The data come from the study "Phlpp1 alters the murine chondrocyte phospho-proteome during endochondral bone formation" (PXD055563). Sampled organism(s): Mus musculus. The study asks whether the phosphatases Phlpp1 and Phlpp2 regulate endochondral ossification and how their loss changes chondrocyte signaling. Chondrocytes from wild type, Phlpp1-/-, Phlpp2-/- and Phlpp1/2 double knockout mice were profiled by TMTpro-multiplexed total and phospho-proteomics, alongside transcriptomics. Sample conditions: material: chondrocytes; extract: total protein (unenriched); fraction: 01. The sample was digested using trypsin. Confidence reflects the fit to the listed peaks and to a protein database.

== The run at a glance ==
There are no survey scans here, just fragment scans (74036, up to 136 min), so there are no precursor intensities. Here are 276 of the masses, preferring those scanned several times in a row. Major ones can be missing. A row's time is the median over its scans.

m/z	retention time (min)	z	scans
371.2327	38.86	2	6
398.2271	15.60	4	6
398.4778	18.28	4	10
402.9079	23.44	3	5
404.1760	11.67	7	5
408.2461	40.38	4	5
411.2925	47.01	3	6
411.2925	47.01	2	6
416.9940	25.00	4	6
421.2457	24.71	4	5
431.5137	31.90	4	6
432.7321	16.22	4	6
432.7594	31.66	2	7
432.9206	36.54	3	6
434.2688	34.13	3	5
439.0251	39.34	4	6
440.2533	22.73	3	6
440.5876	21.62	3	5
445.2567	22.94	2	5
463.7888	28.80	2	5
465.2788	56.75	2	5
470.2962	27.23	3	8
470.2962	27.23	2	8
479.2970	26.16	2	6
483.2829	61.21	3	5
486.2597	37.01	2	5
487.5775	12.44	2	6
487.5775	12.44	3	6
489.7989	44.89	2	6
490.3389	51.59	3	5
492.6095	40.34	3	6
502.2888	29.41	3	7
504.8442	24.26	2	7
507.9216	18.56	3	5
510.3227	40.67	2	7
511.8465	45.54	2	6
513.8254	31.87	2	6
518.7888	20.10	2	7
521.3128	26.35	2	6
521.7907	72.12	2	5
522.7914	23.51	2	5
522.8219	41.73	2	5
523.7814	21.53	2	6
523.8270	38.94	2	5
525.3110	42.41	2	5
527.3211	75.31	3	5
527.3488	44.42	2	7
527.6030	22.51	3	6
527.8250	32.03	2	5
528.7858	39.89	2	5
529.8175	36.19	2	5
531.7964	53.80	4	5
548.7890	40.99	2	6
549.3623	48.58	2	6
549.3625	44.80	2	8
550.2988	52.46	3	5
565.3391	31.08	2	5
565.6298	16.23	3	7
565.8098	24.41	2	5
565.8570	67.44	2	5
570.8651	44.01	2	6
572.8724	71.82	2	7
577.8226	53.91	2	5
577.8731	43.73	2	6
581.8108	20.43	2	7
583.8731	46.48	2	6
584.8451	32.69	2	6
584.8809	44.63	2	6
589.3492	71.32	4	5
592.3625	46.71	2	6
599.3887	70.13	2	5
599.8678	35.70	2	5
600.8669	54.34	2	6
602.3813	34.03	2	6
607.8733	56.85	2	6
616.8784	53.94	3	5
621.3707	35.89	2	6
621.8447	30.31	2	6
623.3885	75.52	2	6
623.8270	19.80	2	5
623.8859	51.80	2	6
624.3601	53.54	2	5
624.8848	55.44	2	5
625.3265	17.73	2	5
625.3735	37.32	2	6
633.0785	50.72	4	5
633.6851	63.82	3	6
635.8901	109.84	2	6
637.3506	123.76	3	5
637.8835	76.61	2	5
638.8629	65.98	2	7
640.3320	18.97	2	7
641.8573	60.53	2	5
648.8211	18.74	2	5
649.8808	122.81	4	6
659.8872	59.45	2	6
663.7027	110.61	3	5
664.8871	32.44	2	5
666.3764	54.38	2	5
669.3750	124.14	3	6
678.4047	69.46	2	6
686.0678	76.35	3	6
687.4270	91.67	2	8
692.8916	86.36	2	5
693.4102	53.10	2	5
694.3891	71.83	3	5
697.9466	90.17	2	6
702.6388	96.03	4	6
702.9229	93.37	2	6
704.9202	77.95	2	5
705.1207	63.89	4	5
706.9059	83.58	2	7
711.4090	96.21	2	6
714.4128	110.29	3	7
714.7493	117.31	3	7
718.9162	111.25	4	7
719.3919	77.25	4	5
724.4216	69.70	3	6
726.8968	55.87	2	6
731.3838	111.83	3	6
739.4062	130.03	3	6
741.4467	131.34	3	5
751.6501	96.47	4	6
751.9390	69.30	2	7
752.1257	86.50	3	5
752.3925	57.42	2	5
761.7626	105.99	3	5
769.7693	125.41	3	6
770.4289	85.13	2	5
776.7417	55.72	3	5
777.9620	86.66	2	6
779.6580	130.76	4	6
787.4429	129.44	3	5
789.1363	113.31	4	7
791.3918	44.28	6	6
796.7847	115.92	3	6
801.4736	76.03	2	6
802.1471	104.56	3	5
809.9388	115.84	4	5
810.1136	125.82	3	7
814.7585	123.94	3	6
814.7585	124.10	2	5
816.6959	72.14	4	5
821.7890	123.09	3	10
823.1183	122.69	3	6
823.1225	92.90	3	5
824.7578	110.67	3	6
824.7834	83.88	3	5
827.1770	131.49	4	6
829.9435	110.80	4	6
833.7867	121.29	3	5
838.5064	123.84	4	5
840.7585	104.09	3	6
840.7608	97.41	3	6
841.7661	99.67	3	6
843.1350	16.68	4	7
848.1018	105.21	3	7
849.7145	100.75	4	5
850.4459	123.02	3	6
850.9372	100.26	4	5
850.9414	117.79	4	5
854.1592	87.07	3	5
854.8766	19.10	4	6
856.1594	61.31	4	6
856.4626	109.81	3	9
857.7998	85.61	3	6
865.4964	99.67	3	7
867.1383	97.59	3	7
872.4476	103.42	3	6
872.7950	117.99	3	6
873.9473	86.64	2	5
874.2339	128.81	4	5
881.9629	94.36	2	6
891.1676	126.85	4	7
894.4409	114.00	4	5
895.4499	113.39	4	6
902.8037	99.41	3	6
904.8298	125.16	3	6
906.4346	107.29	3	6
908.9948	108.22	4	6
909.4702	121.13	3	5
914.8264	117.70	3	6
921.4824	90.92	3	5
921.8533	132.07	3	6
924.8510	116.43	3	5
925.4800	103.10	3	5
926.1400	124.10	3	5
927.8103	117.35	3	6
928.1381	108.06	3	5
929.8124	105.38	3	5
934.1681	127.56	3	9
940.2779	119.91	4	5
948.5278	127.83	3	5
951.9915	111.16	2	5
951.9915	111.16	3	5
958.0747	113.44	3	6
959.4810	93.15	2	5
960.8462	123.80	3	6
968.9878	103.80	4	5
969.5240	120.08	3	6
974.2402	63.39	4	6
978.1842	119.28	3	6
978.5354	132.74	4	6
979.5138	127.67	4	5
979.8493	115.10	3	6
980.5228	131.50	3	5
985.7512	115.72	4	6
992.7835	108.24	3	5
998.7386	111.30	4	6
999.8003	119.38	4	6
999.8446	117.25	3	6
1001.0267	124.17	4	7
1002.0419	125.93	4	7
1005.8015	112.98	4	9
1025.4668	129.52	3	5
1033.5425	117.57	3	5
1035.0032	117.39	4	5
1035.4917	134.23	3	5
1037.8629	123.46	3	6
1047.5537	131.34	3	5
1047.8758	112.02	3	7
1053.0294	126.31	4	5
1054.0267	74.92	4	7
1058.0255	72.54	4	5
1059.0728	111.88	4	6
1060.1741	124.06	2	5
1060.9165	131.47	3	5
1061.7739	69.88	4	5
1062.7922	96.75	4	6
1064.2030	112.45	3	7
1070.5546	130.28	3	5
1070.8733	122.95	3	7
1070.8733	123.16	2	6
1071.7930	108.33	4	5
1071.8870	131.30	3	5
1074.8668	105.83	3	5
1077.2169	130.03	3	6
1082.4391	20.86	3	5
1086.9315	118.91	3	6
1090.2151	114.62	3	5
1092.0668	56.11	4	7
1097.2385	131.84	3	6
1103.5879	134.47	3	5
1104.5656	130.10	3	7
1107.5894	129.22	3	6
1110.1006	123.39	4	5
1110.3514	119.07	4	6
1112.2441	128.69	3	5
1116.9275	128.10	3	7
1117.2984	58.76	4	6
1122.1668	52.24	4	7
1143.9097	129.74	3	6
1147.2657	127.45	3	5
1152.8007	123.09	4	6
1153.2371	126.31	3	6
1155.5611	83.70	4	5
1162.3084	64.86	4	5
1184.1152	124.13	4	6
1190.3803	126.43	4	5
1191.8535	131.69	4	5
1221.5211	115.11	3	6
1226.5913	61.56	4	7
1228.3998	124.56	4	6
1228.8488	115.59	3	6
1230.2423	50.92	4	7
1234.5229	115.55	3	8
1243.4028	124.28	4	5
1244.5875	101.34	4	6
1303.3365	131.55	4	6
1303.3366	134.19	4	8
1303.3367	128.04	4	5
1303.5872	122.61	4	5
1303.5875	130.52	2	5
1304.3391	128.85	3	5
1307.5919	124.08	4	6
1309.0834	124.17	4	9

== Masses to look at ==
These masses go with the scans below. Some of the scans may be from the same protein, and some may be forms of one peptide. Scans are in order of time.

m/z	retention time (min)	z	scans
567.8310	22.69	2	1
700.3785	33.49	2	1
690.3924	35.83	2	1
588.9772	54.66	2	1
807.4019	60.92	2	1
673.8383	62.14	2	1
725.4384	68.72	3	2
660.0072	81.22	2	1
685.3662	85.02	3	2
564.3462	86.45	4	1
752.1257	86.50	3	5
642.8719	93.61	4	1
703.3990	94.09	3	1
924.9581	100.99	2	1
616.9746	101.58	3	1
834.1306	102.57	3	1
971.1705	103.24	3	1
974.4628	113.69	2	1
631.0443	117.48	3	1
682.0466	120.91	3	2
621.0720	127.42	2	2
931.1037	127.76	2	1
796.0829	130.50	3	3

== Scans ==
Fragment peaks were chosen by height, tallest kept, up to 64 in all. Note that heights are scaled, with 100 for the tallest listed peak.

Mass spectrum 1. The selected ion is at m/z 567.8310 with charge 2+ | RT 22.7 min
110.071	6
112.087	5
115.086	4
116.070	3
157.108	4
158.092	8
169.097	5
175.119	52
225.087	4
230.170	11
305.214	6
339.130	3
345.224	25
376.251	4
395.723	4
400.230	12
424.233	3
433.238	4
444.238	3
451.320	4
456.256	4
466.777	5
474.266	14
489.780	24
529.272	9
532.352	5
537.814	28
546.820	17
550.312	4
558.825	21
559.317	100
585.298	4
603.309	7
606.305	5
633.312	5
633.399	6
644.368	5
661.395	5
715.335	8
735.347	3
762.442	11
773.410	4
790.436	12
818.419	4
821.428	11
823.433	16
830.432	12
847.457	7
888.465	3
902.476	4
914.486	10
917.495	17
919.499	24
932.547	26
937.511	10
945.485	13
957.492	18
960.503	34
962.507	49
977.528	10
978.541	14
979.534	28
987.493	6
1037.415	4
Ion assignments: 112.087 -> imm. R-NH3, 157.108 -> y1-H2O, 158.092 -> y1-NH3, 175.119 -> y1, 305.214 -> tag ion, 345.224 -> y3, 376.251 -> b1, 395.723 -> b4 2+, 424.233 -> b5 2+, 456.256 -> y4-H2O, 474.266 -> y4, 532.352 -> b2, 558.825 -> precursor-H2O 2+, 559.317 -> precursor-NH3 2+, 585.298 -> y5-H2O, 603.309 -> y5, 633.399 -> a3, 644.368 -> b3-NH3, 661.395 -> b3, 762.442 -> a4, 773.410 -> b4-NH3, 790.436 -> b4, 830.432 -> b5-NH3, 847.457 -> b5
Putative peptide: [TMTpro]-AREEGIR (confidence 95%)
From: Collagen alpha-2(VI) chain (Col6a2, Q02788) (or a close relative)

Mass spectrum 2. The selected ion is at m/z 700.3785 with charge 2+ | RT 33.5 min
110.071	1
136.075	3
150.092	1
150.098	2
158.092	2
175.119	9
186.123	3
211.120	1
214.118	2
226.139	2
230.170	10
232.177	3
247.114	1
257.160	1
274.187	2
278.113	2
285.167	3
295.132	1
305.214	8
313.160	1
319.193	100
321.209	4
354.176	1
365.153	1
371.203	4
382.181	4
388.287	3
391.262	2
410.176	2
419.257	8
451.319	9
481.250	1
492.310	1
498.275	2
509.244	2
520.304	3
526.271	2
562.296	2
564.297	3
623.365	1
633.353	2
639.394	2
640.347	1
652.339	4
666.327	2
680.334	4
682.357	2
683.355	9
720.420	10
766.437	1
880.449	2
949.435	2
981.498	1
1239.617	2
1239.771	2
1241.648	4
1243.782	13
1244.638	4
Ion assignments: 305.214 -> tag ion, 391.262 -> a1, 419.257 -> b1, 451.319 -> y1, 492.310 -> a2, 520.304 -> b2, 623.365 -> y3, 652.339 -> a3, 680.334 -> b3, 720.420 -> y4, 880.449 -> y5, 949.435 -> b6, 981.498 -> y6
Putative peptide: [TMTpro]-NTC[Carbamidomethyl]PGDK[TMTpro] (confidence 99%)
From: Serine hydroxymethyltransferase, cytosolic (Shmt1, P50431)

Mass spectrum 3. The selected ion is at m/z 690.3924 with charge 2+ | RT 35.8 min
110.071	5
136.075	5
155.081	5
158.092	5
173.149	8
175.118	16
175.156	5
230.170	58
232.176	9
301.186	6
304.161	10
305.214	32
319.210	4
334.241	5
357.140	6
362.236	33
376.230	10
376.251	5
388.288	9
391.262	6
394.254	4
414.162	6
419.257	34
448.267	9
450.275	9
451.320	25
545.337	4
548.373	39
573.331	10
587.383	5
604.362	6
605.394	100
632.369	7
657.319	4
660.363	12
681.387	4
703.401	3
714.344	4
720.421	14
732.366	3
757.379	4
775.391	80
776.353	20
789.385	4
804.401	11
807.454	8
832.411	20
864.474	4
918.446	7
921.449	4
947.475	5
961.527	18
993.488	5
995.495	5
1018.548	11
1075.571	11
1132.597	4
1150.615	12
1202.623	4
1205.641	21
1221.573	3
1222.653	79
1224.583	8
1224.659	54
Ion assignments: 155.081 -> GP internal, 305.214 -> tag ion, 334.241 -> a1, 357.140 -> PGSD internal, 362.236 -> b1, 391.262 -> a2, 414.162 -> PGSDG internal, 419.257 -> b2, 451.320 -> y1, 545.337 -> a4, 548.373 -> y2, 573.331 -> b4, 587.383 -> y3-H2O, 605.394 -> y3, 632.369 -> a5, 660.363 -> b5, 681.387 -> precursor-H2O 2+, 720.421 -> y4, 757.379 -> b6-H2O, 775.391 -> b6, 807.454 -> y5, 832.411 -> b7, 864.474 -> y6, 961.527 -> y7, 1018.548 -> y8
Putative peptide: [TMTpro]-GGPGSDGPK[TMTpro] (confidence 99%)
From: Collagen alpha-2(VI) chain (Col6a2, Q02788)

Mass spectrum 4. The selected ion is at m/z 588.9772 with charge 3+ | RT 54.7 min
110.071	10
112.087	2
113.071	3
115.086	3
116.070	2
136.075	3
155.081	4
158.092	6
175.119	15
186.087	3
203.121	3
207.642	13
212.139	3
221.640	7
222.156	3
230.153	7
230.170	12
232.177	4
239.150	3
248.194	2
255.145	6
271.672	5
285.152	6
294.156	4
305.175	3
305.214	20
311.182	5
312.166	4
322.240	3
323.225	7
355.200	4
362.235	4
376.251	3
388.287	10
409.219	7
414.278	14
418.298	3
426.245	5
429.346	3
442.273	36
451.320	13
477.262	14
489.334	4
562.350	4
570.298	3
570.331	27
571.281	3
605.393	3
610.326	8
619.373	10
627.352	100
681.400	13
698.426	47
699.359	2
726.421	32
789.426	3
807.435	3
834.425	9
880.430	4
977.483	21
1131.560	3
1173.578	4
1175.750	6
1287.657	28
Ion assignments: 112.087 -> imm. R-NH3, 136.075 -> imm. Y, 158.092 -> y1-NH3, 175.119 -> y1, 255.145 -> y2-NH3, 305.214 -> tag ion, 311.182 -> y3-H2O, 312.166 -> y3-NH3, 362.235 -> b1, 409.219 -> y4-NH3, 426.245 -> y4, 477.262 -> b2, 880.430 -> y8, 977.483 -> y9, 1173.578 -> y11-NH3, 1287.657 -> y12
Putative peptide: [TMTpro]-GDPGRPGFSYPGPR at M+1 (confidence 90%)
From: Collagen alpha-2(VI) chain (Col6a2, Q02788)

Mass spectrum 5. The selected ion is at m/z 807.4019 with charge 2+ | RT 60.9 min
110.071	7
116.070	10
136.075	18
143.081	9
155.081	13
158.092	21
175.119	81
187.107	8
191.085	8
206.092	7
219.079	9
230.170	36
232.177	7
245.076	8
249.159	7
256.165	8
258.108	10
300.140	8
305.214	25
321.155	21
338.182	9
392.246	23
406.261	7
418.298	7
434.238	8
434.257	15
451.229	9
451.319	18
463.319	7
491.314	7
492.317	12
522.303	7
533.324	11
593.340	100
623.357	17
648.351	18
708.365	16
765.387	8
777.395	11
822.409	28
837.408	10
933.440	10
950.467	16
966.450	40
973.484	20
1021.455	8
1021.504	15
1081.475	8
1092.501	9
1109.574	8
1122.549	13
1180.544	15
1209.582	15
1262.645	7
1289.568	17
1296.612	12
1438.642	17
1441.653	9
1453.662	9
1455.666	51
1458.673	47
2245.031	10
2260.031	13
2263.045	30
Ion assignments: 136.075 -> imm. Y, 143.081 -> AA internal, 158.092 -> y1-NH3, 175.119 -> y1, 245.076 -> DE internal, 256.165 -> AAL internal, 258.108 -> DAA internal, 305.214 -> tag ion, 321.155 -> y2-NH3, 338.182 -> y2, 406.261 -> a1, 434.238 -> y3-NH3, 434.257 -> b1, 522.303 -> y4, 533.324 -> b2, 593.340 -> y5, 648.351 -> b3, 708.365 -> y6, 777.395 -> b4, 837.408 -> y7, 966.450 -> y8, 1021.455 -> b6, 1081.475 -> y9, 1092.501 -> b7, 1180.544 -> y10
Putative peptide: [TMTpro]-EVDEEDAALYR (confidence 99%)
From: Chaperone Ric-8A (Ric8a, Q3TIR3)

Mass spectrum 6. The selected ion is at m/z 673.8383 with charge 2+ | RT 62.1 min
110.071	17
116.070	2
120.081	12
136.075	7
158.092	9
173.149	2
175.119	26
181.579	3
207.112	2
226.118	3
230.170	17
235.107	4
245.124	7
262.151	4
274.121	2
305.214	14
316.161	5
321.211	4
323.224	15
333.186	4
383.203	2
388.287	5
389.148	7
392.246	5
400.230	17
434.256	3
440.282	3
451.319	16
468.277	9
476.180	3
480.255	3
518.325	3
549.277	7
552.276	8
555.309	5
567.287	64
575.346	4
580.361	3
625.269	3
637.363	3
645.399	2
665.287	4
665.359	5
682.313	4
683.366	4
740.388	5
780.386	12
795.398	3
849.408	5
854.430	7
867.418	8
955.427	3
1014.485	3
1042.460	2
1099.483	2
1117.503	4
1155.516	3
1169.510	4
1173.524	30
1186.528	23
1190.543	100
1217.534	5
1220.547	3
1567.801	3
Ion assignments: 120.081 -> imm. F, 158.092 -> y1-NH3, 175.119 -> y1, 245.124 -> y2-NH3, 262.151 -> y2, 305.214 -> tag ion, 316.161 -> y3-NH3, 333.186 -> y3, 389.148 -> C[Carbamidomethyl]LD internal, 392.246 -> b1, 476.180 -> C[Carbamidomethyl]LDS internal, 480.255 -> y4, 549.277 -> y5-H2O, 552.276 -> b2, 567.287 -> y5, 637.363 -> a3, 665.287 -> y6-NH3, 665.359 -> b3, 682.313 -> y6, 780.386 -> b4, 795.398 -> y7, 849.408 -> b5-H2O, 867.418 -> b5, 955.427 -> y8, 1014.485 -> b6
Putative peptide: [TMTpro]-SC[Carbamidomethyl]LDSFASR (confidence 99%)
From: Chaperone Ric-8A (Ric8a, Q3TIR3)

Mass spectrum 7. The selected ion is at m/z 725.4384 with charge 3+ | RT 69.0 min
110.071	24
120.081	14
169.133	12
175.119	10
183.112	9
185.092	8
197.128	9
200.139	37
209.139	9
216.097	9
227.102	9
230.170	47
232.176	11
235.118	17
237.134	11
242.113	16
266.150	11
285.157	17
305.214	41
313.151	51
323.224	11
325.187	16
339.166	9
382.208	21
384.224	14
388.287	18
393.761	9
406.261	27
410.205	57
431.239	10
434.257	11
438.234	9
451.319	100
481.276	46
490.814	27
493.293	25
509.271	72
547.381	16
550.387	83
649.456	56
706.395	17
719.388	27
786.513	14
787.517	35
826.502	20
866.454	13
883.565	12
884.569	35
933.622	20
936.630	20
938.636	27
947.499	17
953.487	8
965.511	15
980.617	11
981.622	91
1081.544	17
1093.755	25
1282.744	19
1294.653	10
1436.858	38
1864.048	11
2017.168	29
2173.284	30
Ion assignments: 120.081 -> imm. F, 305.214 -> tag ion, 406.261 -> b1, 451.319 -> y1, 493.293 -> b2, 547.381 -> y4 2+, 719.388 -> b4, 866.454 -> b5, 953.487 -> b6, 1081.544 -> b7, 1093.755 -> y4
Putative peptide: [TMTpro]-TSPEFSQPLK[TMTpro]K[TMTpro] (confidence 99%)
From: Thioredoxin-related transmembrane protein 1 (Tmx1, Q8VBT0)

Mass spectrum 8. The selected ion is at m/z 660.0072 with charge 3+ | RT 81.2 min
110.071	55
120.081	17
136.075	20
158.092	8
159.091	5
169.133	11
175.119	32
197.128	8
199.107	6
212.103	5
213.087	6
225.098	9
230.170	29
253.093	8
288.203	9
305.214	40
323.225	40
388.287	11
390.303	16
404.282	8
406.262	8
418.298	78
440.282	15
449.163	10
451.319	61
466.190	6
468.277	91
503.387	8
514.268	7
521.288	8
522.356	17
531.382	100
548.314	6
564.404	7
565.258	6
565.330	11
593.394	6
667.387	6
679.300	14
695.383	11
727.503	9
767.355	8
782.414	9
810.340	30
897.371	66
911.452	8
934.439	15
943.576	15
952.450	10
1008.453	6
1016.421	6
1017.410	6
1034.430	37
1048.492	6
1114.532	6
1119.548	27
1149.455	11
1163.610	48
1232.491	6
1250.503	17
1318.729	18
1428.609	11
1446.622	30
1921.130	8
Ion assignments: 110.071 -> imm. H, 158.092 -> y1-NH3, 169.133 -> PV-CO internal, 175.119 -> y1, 197.128 -> PV internal, 225.098 -> HS internal, 253.093 -> DH internal, 305.214 -> tag ion, 390.303 -> a1, 418.298 -> b1, 449.163 -> y3-NH3, 466.190 -> y3, 503.387 -> a2, 531.382 -> b2, 565.258 -> y4, 679.300 -> y5, 727.503 -> b4, 810.340 -> y6, 897.371 -> y7, 943.576 -> b6, 1016.421 -> y8-H2O, 1017.410 -> y8-NH3, 1034.430 -> y8, 1149.455 -> y9, 1232.491 -> y10-H2O, 1250.503 -> y10, 1428.609 -> y12-H2O, 1446.622 -> y12
Putative peptide: [TMTpro]-LIPVTDHSMNVC[Carbamidomethyl]MR at M+1 (confidence 99%)
From: Discoidin domain-containing receptor 2 (Ddr2, Q62371)

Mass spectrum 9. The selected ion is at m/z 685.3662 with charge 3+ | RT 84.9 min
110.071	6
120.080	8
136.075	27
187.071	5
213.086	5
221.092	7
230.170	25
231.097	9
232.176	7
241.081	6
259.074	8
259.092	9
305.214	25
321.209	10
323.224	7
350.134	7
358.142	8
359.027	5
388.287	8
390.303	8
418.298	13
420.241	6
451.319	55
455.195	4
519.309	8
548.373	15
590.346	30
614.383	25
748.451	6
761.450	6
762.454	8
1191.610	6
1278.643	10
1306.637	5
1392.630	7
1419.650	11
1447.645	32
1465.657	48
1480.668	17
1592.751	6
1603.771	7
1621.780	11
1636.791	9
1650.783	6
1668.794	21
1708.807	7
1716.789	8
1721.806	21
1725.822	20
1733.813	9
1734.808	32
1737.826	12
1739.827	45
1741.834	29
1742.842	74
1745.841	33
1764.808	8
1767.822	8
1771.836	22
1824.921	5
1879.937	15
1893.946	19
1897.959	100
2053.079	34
Ion assignments: none made
Putative peptide: not identified

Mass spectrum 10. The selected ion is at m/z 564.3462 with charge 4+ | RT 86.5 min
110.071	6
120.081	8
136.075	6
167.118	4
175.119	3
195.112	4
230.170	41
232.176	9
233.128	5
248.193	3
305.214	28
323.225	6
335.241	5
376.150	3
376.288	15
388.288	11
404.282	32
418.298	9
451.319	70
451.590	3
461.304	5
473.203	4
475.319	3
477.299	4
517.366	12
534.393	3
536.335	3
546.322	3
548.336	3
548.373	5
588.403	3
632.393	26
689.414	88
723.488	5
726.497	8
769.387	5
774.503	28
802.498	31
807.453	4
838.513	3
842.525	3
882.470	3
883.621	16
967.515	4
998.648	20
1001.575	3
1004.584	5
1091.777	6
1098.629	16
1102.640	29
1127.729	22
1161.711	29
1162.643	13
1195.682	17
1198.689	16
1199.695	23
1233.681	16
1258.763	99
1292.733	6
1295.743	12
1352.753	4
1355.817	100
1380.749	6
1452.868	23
Ion assignments: 136.075 -> imm. Y, 167.118 -> PP-CO internal, 195.112 -> PP internal, 305.214 -> tag ion, 376.150 -> PYD internal, 376.288 -> a1, 404.282 -> b1, 451.319 -> y1, 473.203 -> PPYD internal, 517.366 -> b2, 548.336 -> DK[TMTpro] internal, 632.393 -> b3, 689.414 -> b4, 774.503 -> a5, 802.498 -> b5, 883.621 -> y2, 998.648 -> y3, 1161.711 -> y4, 1258.763 -> y5, 1355.817 -> y6, 1452.868 -> y7
Putative peptide: [TMTpro]-VLDGIPPPYDK[TMTpro]K[TMTpro] (confidence 99%)
From: Large ribosomal subunit protein uL13 (Rpl13a, P19253)

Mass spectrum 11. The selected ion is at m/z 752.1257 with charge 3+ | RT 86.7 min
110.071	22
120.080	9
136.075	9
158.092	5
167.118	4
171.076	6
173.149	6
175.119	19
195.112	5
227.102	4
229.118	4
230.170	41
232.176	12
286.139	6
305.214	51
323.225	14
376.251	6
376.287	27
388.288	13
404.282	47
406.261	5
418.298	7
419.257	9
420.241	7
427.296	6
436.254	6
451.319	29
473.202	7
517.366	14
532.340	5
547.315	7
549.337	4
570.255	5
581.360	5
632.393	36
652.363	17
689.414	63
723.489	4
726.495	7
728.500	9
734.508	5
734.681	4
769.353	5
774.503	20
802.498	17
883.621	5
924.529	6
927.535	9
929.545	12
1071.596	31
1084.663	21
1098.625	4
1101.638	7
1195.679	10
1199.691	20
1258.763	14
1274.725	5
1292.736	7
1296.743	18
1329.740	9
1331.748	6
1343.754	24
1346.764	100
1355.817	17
Same neutral mass as scan 10, at another charge and at about the same time. Shared peaks include scan 10's b2, b3, b4, b5, y1, y2, y5 and y6.
Ion assignments: 136.075 -> imm. Y, 286.139 -> LDG internal, 305.214 -> tag ion, 376.287 -> a1, 404.282 -> b1, 451.319 -> y1, 473.202 -> PPYD internal, 517.366 -> b2, 570.255 -> PPPYD internal, 581.360 -> y4 2+, 632.393 -> b3, 689.414 -> b4, 774.503 -> a5, 802.498 -> b5, 883.621 -> y2, 1258.763 -> y5, 1355.817 -> y6
Putative peptide: [TMTpro]-VLDGIPPPYDK[TMTpro]K[TMTpro] (confidence 99%)
From: Large ribosomal subunit protein uL13 (Rpl13a, P19253)

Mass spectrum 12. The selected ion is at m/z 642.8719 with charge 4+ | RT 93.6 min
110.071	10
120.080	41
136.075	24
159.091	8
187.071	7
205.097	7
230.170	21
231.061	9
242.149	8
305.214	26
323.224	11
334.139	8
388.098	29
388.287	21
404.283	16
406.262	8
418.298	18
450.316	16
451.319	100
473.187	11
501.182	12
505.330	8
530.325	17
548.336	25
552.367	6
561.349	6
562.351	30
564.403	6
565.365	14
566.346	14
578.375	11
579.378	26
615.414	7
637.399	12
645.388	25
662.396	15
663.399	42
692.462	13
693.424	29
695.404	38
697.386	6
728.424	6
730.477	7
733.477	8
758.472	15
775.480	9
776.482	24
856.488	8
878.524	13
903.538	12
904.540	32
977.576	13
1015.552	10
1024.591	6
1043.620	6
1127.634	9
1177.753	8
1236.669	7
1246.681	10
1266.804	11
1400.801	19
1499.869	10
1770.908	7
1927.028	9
Ion assignments: 120.080 -> imm. F, 159.091 -> imm. W, 305.214 -> tag ion, 451.319 -> y1, 530.325 -> b2-H2O, 548.336 -> b2, 637.399 -> y2, 695.404 -> b3, 1400.801 -> y6, 1499.869 -> y7
Putative peptide: K[TMTpro]DFINFVSDK[TMTpro]EWK[TMTpro] (confidence 45%) / [TMTpro]-KDFINFVSDK[TMTpro]EWK[TMTpro] (confidence 40%) / something unlisted (confidence 15%)
The site of the modification is ambiguous.
From: Thioredoxin-related transmembrane protein 1 (Tmx1, Q8VBT0)

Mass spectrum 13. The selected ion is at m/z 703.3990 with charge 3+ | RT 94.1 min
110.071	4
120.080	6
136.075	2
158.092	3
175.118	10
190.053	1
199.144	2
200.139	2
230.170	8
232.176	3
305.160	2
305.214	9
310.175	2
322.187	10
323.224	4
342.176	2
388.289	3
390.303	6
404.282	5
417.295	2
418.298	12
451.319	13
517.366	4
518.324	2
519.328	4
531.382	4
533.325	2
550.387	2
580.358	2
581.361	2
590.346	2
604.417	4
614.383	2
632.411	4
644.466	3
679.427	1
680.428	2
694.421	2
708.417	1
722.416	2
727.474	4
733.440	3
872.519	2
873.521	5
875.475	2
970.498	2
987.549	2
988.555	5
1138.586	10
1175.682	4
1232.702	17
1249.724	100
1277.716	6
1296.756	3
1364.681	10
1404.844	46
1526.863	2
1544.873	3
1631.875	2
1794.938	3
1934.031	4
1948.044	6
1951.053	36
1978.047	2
Ion assignments: 120.080 -> imm. F, 158.092 -> y1-NH3, 175.118 -> y1, 305.160 -> y2-NH3, 305.214 -> tag ion, 322.187 -> y2, 390.303 -> a1, 418.298 -> b1, 517.366 -> b2, 722.416 -> b11 2+, 727.474 -> b4-NH3, 970.498 -> y8, 1138.586 -> y10, 1296.756 -> b10, 1364.681 -> y12, 1526.863 -> b12-H2O, 1544.873 -> b12
Putative peptide: [TMTpro]-LVARPEPATGFTLEFR (confidence 99%)
From: Fascin (Fscn1, Q61553)

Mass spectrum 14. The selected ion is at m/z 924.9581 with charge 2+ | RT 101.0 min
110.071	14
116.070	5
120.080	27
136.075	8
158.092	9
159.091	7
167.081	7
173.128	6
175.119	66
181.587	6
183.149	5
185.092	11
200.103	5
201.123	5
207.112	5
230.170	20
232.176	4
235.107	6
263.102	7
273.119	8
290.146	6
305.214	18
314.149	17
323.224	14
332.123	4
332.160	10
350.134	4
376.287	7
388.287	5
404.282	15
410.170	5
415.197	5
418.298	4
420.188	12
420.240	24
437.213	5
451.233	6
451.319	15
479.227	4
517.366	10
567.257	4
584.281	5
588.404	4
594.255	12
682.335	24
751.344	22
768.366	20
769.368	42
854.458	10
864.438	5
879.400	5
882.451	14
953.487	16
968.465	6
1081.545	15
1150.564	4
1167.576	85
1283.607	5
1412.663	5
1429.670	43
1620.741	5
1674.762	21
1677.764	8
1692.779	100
Ion assignments: 120.080 -> imm. F, 158.092 -> y1-NH3, 167.081 -> PS-H2O internal, 173.128 -> SL-CO internal, 175.119 -> y1, 185.092 -> PS internal, 200.103 -> AQ internal, 201.123 -> SL internal, 207.112 -> SF-CO internal, 235.107 -> SF internal, 263.102 -> FD internal, 273.119 -> y2-NH3, 290.146 -> y2, 305.214 -> tag ion, 314.149 -> PSF-H2O internal, 332.123 -> FDS-H2O internal, 332.160 -> PSF internal, 350.134 -> FDS internal, 410.170 -> FFD internal, 420.188 -> y3-NH3, 420.240 -> b1, 437.213 -> y3, 479.227 -> PSFF internal, 567.257 -> y4-NH3, 584.281 -> y4, 594.255 -> PSFFD internal, 682.335 -> b3, 768.366 -> y6, 769.368 -> b4, 854.458 -> a5, 864.438 -> b5-H2O, 879.400 -> y7-NH3, 882.451 -> b5, 953.487 -> b6, 1081.545 -> b7, 1167.576 -> y10, 1429.670 -> y12
Putative peptide: [TMTpro]-DFDSLAQPSFFDR (confidence 99%)
From: Collagen alpha-2(VI) chain (Col6a2, Q02788)

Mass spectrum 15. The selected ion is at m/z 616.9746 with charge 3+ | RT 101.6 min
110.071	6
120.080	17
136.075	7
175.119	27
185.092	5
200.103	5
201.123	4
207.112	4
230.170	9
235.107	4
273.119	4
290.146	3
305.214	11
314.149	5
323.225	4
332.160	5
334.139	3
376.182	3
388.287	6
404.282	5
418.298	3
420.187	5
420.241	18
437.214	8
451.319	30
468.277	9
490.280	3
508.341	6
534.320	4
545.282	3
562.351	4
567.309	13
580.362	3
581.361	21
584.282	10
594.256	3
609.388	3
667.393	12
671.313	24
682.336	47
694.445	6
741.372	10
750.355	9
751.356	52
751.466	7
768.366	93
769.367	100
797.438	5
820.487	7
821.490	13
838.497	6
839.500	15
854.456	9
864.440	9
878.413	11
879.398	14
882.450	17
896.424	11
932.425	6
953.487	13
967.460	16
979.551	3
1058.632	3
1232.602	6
The same neutral mass as scan 14, at another charge. The peaks in common include scan 14's b4, b5, b6, y1, y2, y3, y4 and y6.
Ion assignments: 120.080 -> imm. F, 175.119 -> y1, 185.092 -> PS internal, 200.103 -> AQ internal, 201.123 -> SL internal, 207.112 -> SF-CO internal, 235.107 -> SF internal, 273.119 -> y2-NH3, 290.146 -> y2, 305.214 -> tag ion, 314.149 -> PSF-H2O internal, 332.160 -> PSF internal, 420.187 -> y3-NH3, 420.241 -> b1, 437.214 -> y3, 567.309 -> b2, 584.282 -> y4, 594.256 -> PSFFD internal, 671.313 -> y5, 682.336 -> b3, 741.372 -> a4, 750.355 -> y6-H2O, 751.356 -> b4-H2O, 768.366 -> y6, 769.367 -> b4, 854.456 -> a5, 864.440 -> b5-H2O, 878.413 -> y7-H2O, 879.398 -> y7-NH3, 882.450 -> b5, 896.424 -> y7, 953.487 -> b6, 967.460 -> y8
Putative peptide: [TMTpro]-DFDSLAQPSFFDR (confidence 99%)
From: Collagen alpha-2(VI) chain (Col6a2, Q02788)

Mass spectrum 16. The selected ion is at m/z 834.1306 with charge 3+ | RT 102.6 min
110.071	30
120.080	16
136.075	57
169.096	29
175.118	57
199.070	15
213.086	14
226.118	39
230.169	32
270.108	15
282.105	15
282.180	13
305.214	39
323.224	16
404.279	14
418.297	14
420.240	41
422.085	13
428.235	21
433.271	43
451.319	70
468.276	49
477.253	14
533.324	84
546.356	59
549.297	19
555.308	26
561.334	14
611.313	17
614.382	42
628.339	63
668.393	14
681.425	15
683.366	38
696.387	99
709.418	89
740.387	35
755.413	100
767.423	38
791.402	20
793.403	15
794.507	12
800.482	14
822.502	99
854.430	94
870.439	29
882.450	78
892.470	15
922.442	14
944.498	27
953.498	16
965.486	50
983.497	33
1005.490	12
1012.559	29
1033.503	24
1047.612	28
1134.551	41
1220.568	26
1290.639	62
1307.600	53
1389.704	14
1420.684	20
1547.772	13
Ion assignments: 136.075 -> imm. Y, 282.180 -> PAL internal, 305.214 -> tag ion, 433.271 -> b1, 451.319 -> y1, 546.356 -> b2, 614.382 -> y2, 681.425 -> a3, 709.418 -> b3, 794.507 -> a4, 800.482 -> y4, 822.502 -> b4, 1012.559 -> y6, 1047.612 -> b6
Putative peptide: [TMTpro]-QIYLPQPALC[Carbamidomethyl]PDSVYK[TMTpro] (confidence 99%)
From: Discoidin domain-containing receptor 2 (Ddr2, Q62371)

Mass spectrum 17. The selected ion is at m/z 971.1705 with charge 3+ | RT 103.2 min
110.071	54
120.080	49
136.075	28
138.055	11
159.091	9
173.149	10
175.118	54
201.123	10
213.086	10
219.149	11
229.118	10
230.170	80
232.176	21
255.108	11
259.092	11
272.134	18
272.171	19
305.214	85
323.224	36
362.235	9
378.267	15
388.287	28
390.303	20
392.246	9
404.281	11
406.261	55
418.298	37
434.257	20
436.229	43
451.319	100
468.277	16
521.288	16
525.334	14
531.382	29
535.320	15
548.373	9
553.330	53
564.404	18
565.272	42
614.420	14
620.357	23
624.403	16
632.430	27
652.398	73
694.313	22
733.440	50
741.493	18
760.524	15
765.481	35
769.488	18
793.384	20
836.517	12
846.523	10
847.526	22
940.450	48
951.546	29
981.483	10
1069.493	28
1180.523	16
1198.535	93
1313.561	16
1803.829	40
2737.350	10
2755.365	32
Ion assignments: 120.080 -> imm. F, 175.118 -> y1, 201.123 -> VE-CO internal, 229.118 -> VE internal, 259.092 -> EE internal, 272.134 -> y2-NH3, 305.214 -> tag ion, 378.267 -> a1, 406.261 -> b1, 436.229 -> y3, 525.334 -> a2, 535.320 -> b2-H2O, 553.330 -> b2, 565.272 -> y4, 624.403 -> a3, 652.398 -> b3, 694.313 -> y5, 765.481 -> b4, 793.384 -> y6, 836.517 -> b5, 940.450 -> y7, 951.546 -> b6, 1069.493 -> y8, 1180.523 -> y9-H2O, 1198.535 -> y9, 1313.561 -> y10
Putative peptide: [TMTpro]-TFVLADTNK[TMTpro]DEEFVEEFNR (confidence 99%)
From: E3 ubiquitin-protein ligase XIAP (Xiap, Q60989)

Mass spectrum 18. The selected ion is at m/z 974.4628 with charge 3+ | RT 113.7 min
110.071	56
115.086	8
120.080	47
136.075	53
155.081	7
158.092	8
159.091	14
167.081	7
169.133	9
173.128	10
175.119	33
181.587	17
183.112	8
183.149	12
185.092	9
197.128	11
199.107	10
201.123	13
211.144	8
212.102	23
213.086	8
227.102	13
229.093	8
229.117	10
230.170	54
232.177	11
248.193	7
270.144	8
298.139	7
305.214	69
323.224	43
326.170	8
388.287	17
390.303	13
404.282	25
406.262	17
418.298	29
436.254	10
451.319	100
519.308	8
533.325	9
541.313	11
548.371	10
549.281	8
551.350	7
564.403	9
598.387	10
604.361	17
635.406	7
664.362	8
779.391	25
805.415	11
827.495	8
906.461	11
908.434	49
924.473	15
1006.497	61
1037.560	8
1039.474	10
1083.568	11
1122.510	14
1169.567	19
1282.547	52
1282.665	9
Ion assignments: 120.080 -> imm. F, 158.092 -> y1-NH3, 175.119 -> y1, 305.214 -> tag ion, 436.254 -> b1, 664.362 -> b3, 779.391 -> b4, 908.434 -> b5, 1039.474 -> b6, 1122.510 -> b7-H2O, 1282.547 -> y11
Putative peptide: [TMTpro]-MLDDEMTVSLSLPSESSMFNNNR (confidence 85%) / something unlisted (confidence 15%)
From: Discoidin domain-containing receptor 2 (Ddr2, Q62371)

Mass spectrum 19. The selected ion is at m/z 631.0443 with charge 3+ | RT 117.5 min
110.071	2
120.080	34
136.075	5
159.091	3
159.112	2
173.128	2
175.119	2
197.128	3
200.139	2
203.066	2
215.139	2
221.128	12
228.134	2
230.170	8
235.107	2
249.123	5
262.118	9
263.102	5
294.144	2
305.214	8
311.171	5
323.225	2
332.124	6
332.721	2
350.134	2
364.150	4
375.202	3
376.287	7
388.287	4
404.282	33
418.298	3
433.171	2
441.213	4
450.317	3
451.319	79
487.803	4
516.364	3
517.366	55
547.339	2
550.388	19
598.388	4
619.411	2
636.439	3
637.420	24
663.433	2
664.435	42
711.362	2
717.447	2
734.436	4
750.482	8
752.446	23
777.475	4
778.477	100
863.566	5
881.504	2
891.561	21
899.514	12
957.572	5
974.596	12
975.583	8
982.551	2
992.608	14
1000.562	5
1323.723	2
Ion assignments: 120.080 -> imm. F, 197.128 -> IT-H2O internal, 200.139 -> NI-CO internal, 203.066 -> DS internal, 215.139 -> IT internal, 221.128 -> TF-CO internal, 228.134 -> NI internal, 235.107 -> FD-CO internal, 249.123 -> TF internal, 262.118 -> FN internal, 263.102 -> FD internal, 305.214 -> tag ion, 332.124 -> FDS-H2O internal, 350.134 -> FDS internal, 364.150 -> TFD internal, 375.202 -> LFN internal, 376.287 -> a1, 404.282 -> b1, 451.319 -> y1, 517.366 -> b2, 550.388 -> y2, 619.411 -> y3-H2O, 636.439 -> a3, 637.420 -> y3, 664.435 -> b3, 734.436 -> y4-H2O, 750.482 -> a4, 752.446 -> y4, 778.477 -> b4, 863.566 -> a5, 881.504 -> y5-H2O, 891.561 -> b5, 899.514 -> y5, 974.596 -> b6-H2O, 975.583 -> b6-NH3, 982.551 -> y6-H2O, 992.608 -> b6, 1000.562 -> y6, 1323.723 -> b9-H2O
Putative peptide: [TMTpro]-VLFNITFDSVK[TMTpro] (confidence 99%)
From: Chaperone Ric-8A (Ric8a, Q3TIR3)

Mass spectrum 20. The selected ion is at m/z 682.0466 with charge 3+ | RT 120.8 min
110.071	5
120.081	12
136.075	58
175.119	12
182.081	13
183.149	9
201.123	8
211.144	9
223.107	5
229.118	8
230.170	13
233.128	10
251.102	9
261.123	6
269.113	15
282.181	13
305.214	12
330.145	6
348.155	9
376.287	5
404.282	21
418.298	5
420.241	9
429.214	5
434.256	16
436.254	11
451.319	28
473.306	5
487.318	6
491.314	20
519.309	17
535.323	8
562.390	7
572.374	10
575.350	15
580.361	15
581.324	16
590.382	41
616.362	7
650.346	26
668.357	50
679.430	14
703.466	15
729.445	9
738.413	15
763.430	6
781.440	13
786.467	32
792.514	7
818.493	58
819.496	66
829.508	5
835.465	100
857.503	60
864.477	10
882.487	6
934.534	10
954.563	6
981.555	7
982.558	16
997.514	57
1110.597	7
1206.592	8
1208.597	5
Ion assignments: 120.081 -> imm. F, 136.075 -> imm. Y, 175.119 -> y1, 305.214 -> tag ion, 330.145 -> PYS-H2O internal, 348.155 -> PYS internal, 434.256 -> b1, 575.350 -> y5, 581.324 -> b2, 650.346 -> b3-H2O, 668.357 -> b3, 738.413 -> y6, 763.430 -> b4-H2O, 781.440 -> b4, 835.465 -> y7, 864.477 -> b5-H2O, 882.487 -> b5, 934.534 -> y8, 997.514 -> b6, 1110.597 -> b7
Putative peptide: [TMTpro]-EFSITDLVPYSVTLR (confidence 99%)
From: Heat shock 70 kDa protein 4L (Hspa4l, P48722)

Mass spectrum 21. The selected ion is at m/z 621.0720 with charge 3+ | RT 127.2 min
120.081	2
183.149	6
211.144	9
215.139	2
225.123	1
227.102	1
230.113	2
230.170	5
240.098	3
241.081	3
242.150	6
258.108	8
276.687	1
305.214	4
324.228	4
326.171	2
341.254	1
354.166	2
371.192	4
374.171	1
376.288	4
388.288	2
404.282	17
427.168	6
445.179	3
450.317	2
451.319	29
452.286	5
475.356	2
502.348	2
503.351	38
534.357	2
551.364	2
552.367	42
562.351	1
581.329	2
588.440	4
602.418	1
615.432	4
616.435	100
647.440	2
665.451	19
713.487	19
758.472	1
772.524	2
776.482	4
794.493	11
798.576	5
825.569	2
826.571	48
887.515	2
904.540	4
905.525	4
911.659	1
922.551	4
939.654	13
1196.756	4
Ion assignments: 183.149 -> IP-CO internal, 211.144 -> IP internal, 215.139 -> LT internal, 230.113 -> QE-CO internal, 240.098 -> QE-H2O internal, 242.150 -> LQ internal, 258.108 -> QE internal, 276.687 -> y2 2+, 305.214 -> tag ion, 324.228 -> y3-H2O 2+, 371.192 -> LQE internal, 376.288 -> a1, 404.282 -> b1, 451.319 -> y1, 452.286 -> PLLQ internal, 475.356 -> a2, 503.351 -> b2, 534.357 -> y2-H2O, 552.367 -> y2, 581.329 -> PLLQE internal, 588.440 -> a3, 616.435 -> b3, 647.440 -> y3-H2O, 665.451 -> y3, 713.487 -> b4, 776.482 -> y4-H2O, 794.493 -> y4, 798.576 -> a5, 826.571 -> b5, 904.540 -> y5-H2O, 905.525 -> y5-NH3, 911.659 -> a6, 922.551 -> y5, 939.654 -> b6, 1196.756 -> b8
Putative peptide: [TMTpro]-VVIPLLQELTK[TMTpro] (confidence 99%)
From: WD repeat-containing protein 43 (Wdr43, Q6ZQL4)

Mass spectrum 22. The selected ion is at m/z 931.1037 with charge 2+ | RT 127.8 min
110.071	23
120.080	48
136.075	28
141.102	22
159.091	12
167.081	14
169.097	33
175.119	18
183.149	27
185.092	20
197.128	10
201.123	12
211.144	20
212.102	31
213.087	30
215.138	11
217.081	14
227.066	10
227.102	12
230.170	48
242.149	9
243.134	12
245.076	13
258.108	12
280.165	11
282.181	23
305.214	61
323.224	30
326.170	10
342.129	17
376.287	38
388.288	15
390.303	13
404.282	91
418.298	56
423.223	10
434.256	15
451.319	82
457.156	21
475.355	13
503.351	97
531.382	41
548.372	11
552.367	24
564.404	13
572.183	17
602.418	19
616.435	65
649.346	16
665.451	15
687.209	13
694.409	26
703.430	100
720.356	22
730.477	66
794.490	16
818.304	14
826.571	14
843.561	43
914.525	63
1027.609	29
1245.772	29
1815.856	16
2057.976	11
Same neutral mass as scan 21, at another charge. The peaks in common include scan 21's b1, b2, b3, b5, y1, y2, y3 and y4.
Ion assignments: 305.214 -> tag ion, 376.287 -> a1, 404.282 -> b1, 451.319 -> y1, 475.355 -> a2, 503.351 -> b2, 552.367 -> y2, 616.435 -> b3, 665.451 -> y3, 694.409 -> PLLQEL internal, 794.490 -> y4, 826.571 -> b5, 1245.772 -> y8
Putative peptide: [TMTpro]-VVIPLLQELTK[TMTpro] (confidence 99%)
From: WD repeat-containing protein 43 (Wdr43, Q6ZQL4)

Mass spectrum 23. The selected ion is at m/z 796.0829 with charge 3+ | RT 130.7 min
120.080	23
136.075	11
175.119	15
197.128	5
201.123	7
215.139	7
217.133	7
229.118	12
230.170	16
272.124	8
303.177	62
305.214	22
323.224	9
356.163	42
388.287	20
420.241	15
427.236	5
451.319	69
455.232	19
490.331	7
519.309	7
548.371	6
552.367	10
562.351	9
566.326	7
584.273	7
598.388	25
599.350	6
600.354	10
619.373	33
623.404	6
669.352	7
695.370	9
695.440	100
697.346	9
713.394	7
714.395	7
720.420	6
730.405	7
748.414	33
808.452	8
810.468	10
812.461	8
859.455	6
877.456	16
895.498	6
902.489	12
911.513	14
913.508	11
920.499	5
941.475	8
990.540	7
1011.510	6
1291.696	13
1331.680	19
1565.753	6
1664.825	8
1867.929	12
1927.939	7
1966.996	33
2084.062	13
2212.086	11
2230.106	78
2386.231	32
Ion assignments: 120.080 -> imm. F, 175.119 -> y1, 303.177 -> y2, 305.214 -> tag ion, 420.241 -> b1, 519.309 -> b2, 859.455 -> b5, 877.456 -> y7, 1291.696 -> y11, 1867.929 -> y16, 1966.996 -> y17, 2084.062 -> b16, 2386.231 -> precursor
Putative peptide: [TMTpro]-DVPWGVDSLITLAFQDQR with a sodium ion in place of a proton (+21.982 Da); the site is not settled (confidence 40%) / something unlisted (confidence 60%)
From: Fascin (Fscn1, Q61553), if the peptide is right

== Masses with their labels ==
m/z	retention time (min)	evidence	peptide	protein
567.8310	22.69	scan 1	[TMTpro]-AREEGIR	Col6a2 (or a close relative)
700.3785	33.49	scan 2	[TMTpro]-NTC[Carbamidomethyl]PGDK[TMTpro]	Shmt1
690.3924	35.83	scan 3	[TMTpro]-GGPGSDGPK[TMTpro]	Col6a2
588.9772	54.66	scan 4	[TMTpro]-GDPGRPGFSYPGPR at M+1	Col6a2
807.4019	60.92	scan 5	[TMTpro]-EVDEEDAALYR	Ric8a
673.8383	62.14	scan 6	[TMTpro]-SC[Carbamidomethyl]LDSFASR	Ric8a
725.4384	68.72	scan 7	[TMTpro]-TSPEFSQPLK[TMTpro]K[TMTpro]	Tmx1
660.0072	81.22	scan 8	[TMTpro]-LIPVTDHSMNVC[Carbamidomethyl]MR at M+1	Ddr2
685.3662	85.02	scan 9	unknown	-
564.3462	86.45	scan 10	[TMTpro]-VLDGIPPPYDK[TMTpro]K[TMTpro]	Rpl13a
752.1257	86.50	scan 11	[TMTpro]-VLDGIPPPYDK[TMTpro]K[TMTpro]	Rpl13a
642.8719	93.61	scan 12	K[TMTpro]DFINFVSDK[TMTpro]EWK[TMTpro] (site uncertain)	Tmx1
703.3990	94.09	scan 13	[TMTpro]-LVARPEPATGFTLEFR	Fscn1
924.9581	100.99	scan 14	[TMTpro]-DFDSLAQPSFFDR	Col6a2
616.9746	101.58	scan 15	[TMTpro]-DFDSLAQPSFFDR	Col6a2
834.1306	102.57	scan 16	[TMTpro]-QIYLPQPALC[Carbamidomethyl]PDSVYK[TMTpro]	Ddr2
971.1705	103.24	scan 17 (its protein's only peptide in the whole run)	[TMTpro]-TFVLADTNK[TMTpro]DEEFVEEFNR	Xiap (rests on one peptide)
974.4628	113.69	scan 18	[TMTpro]-MLDDEMTVSLSLPSESSMFNNNR	Ddr2
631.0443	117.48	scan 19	[TMTpro]-VLFNITFDSVK[TMTpro]	Ric8a
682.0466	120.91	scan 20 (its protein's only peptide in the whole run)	[TMTpro]-EFSITDLVPYSVTLR	Hspa4l (rests on one peptide)
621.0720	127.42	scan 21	[TMTpro]-VVIPLLQELTK[TMTpro]	Wdr43
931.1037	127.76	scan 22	[TMTpro]-VVIPLLQELTK[TMTpro]	Wdr43
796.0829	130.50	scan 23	[TMTpro]-DVPWGVDSLITLAFQDQR plus a sodium ion in place of a proton (+21.982 Da), site not determined (only a guess)	Fscn1, if the peptide is right

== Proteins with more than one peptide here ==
- Scans 1, 3, 4, 14 and 15: 4 peptides of Collagen alpha-2(VI) chain (Col6a2, Q02788). These scans cover residues 195-201, 448-456, 523-536 and 1016-1028 of its 1034 residues. 1 of the peptides could also come from a close relative.
- Scans 5, 6 and 19: 3 peptides of Chaperone Ric-8A (Ric8a, Q3TIR3). These scans cover residues 78-86, 226-236 and 238-248 of its 530 residues.
- Scans 7 and 12: 2 peptides of Thioredoxin-related transmembrane protein 1 (Tmx1, Q8VBT0). These scans cover residues 121-133 and 222-232 of its 278 residues.
- Scans 8, 16 and 18: 3 peptides of Discoidin domain-containing receptor 2 (Ddr2, Q62371). These scans cover residues 166-179, 436-458 and 810-825 of its 854 residues.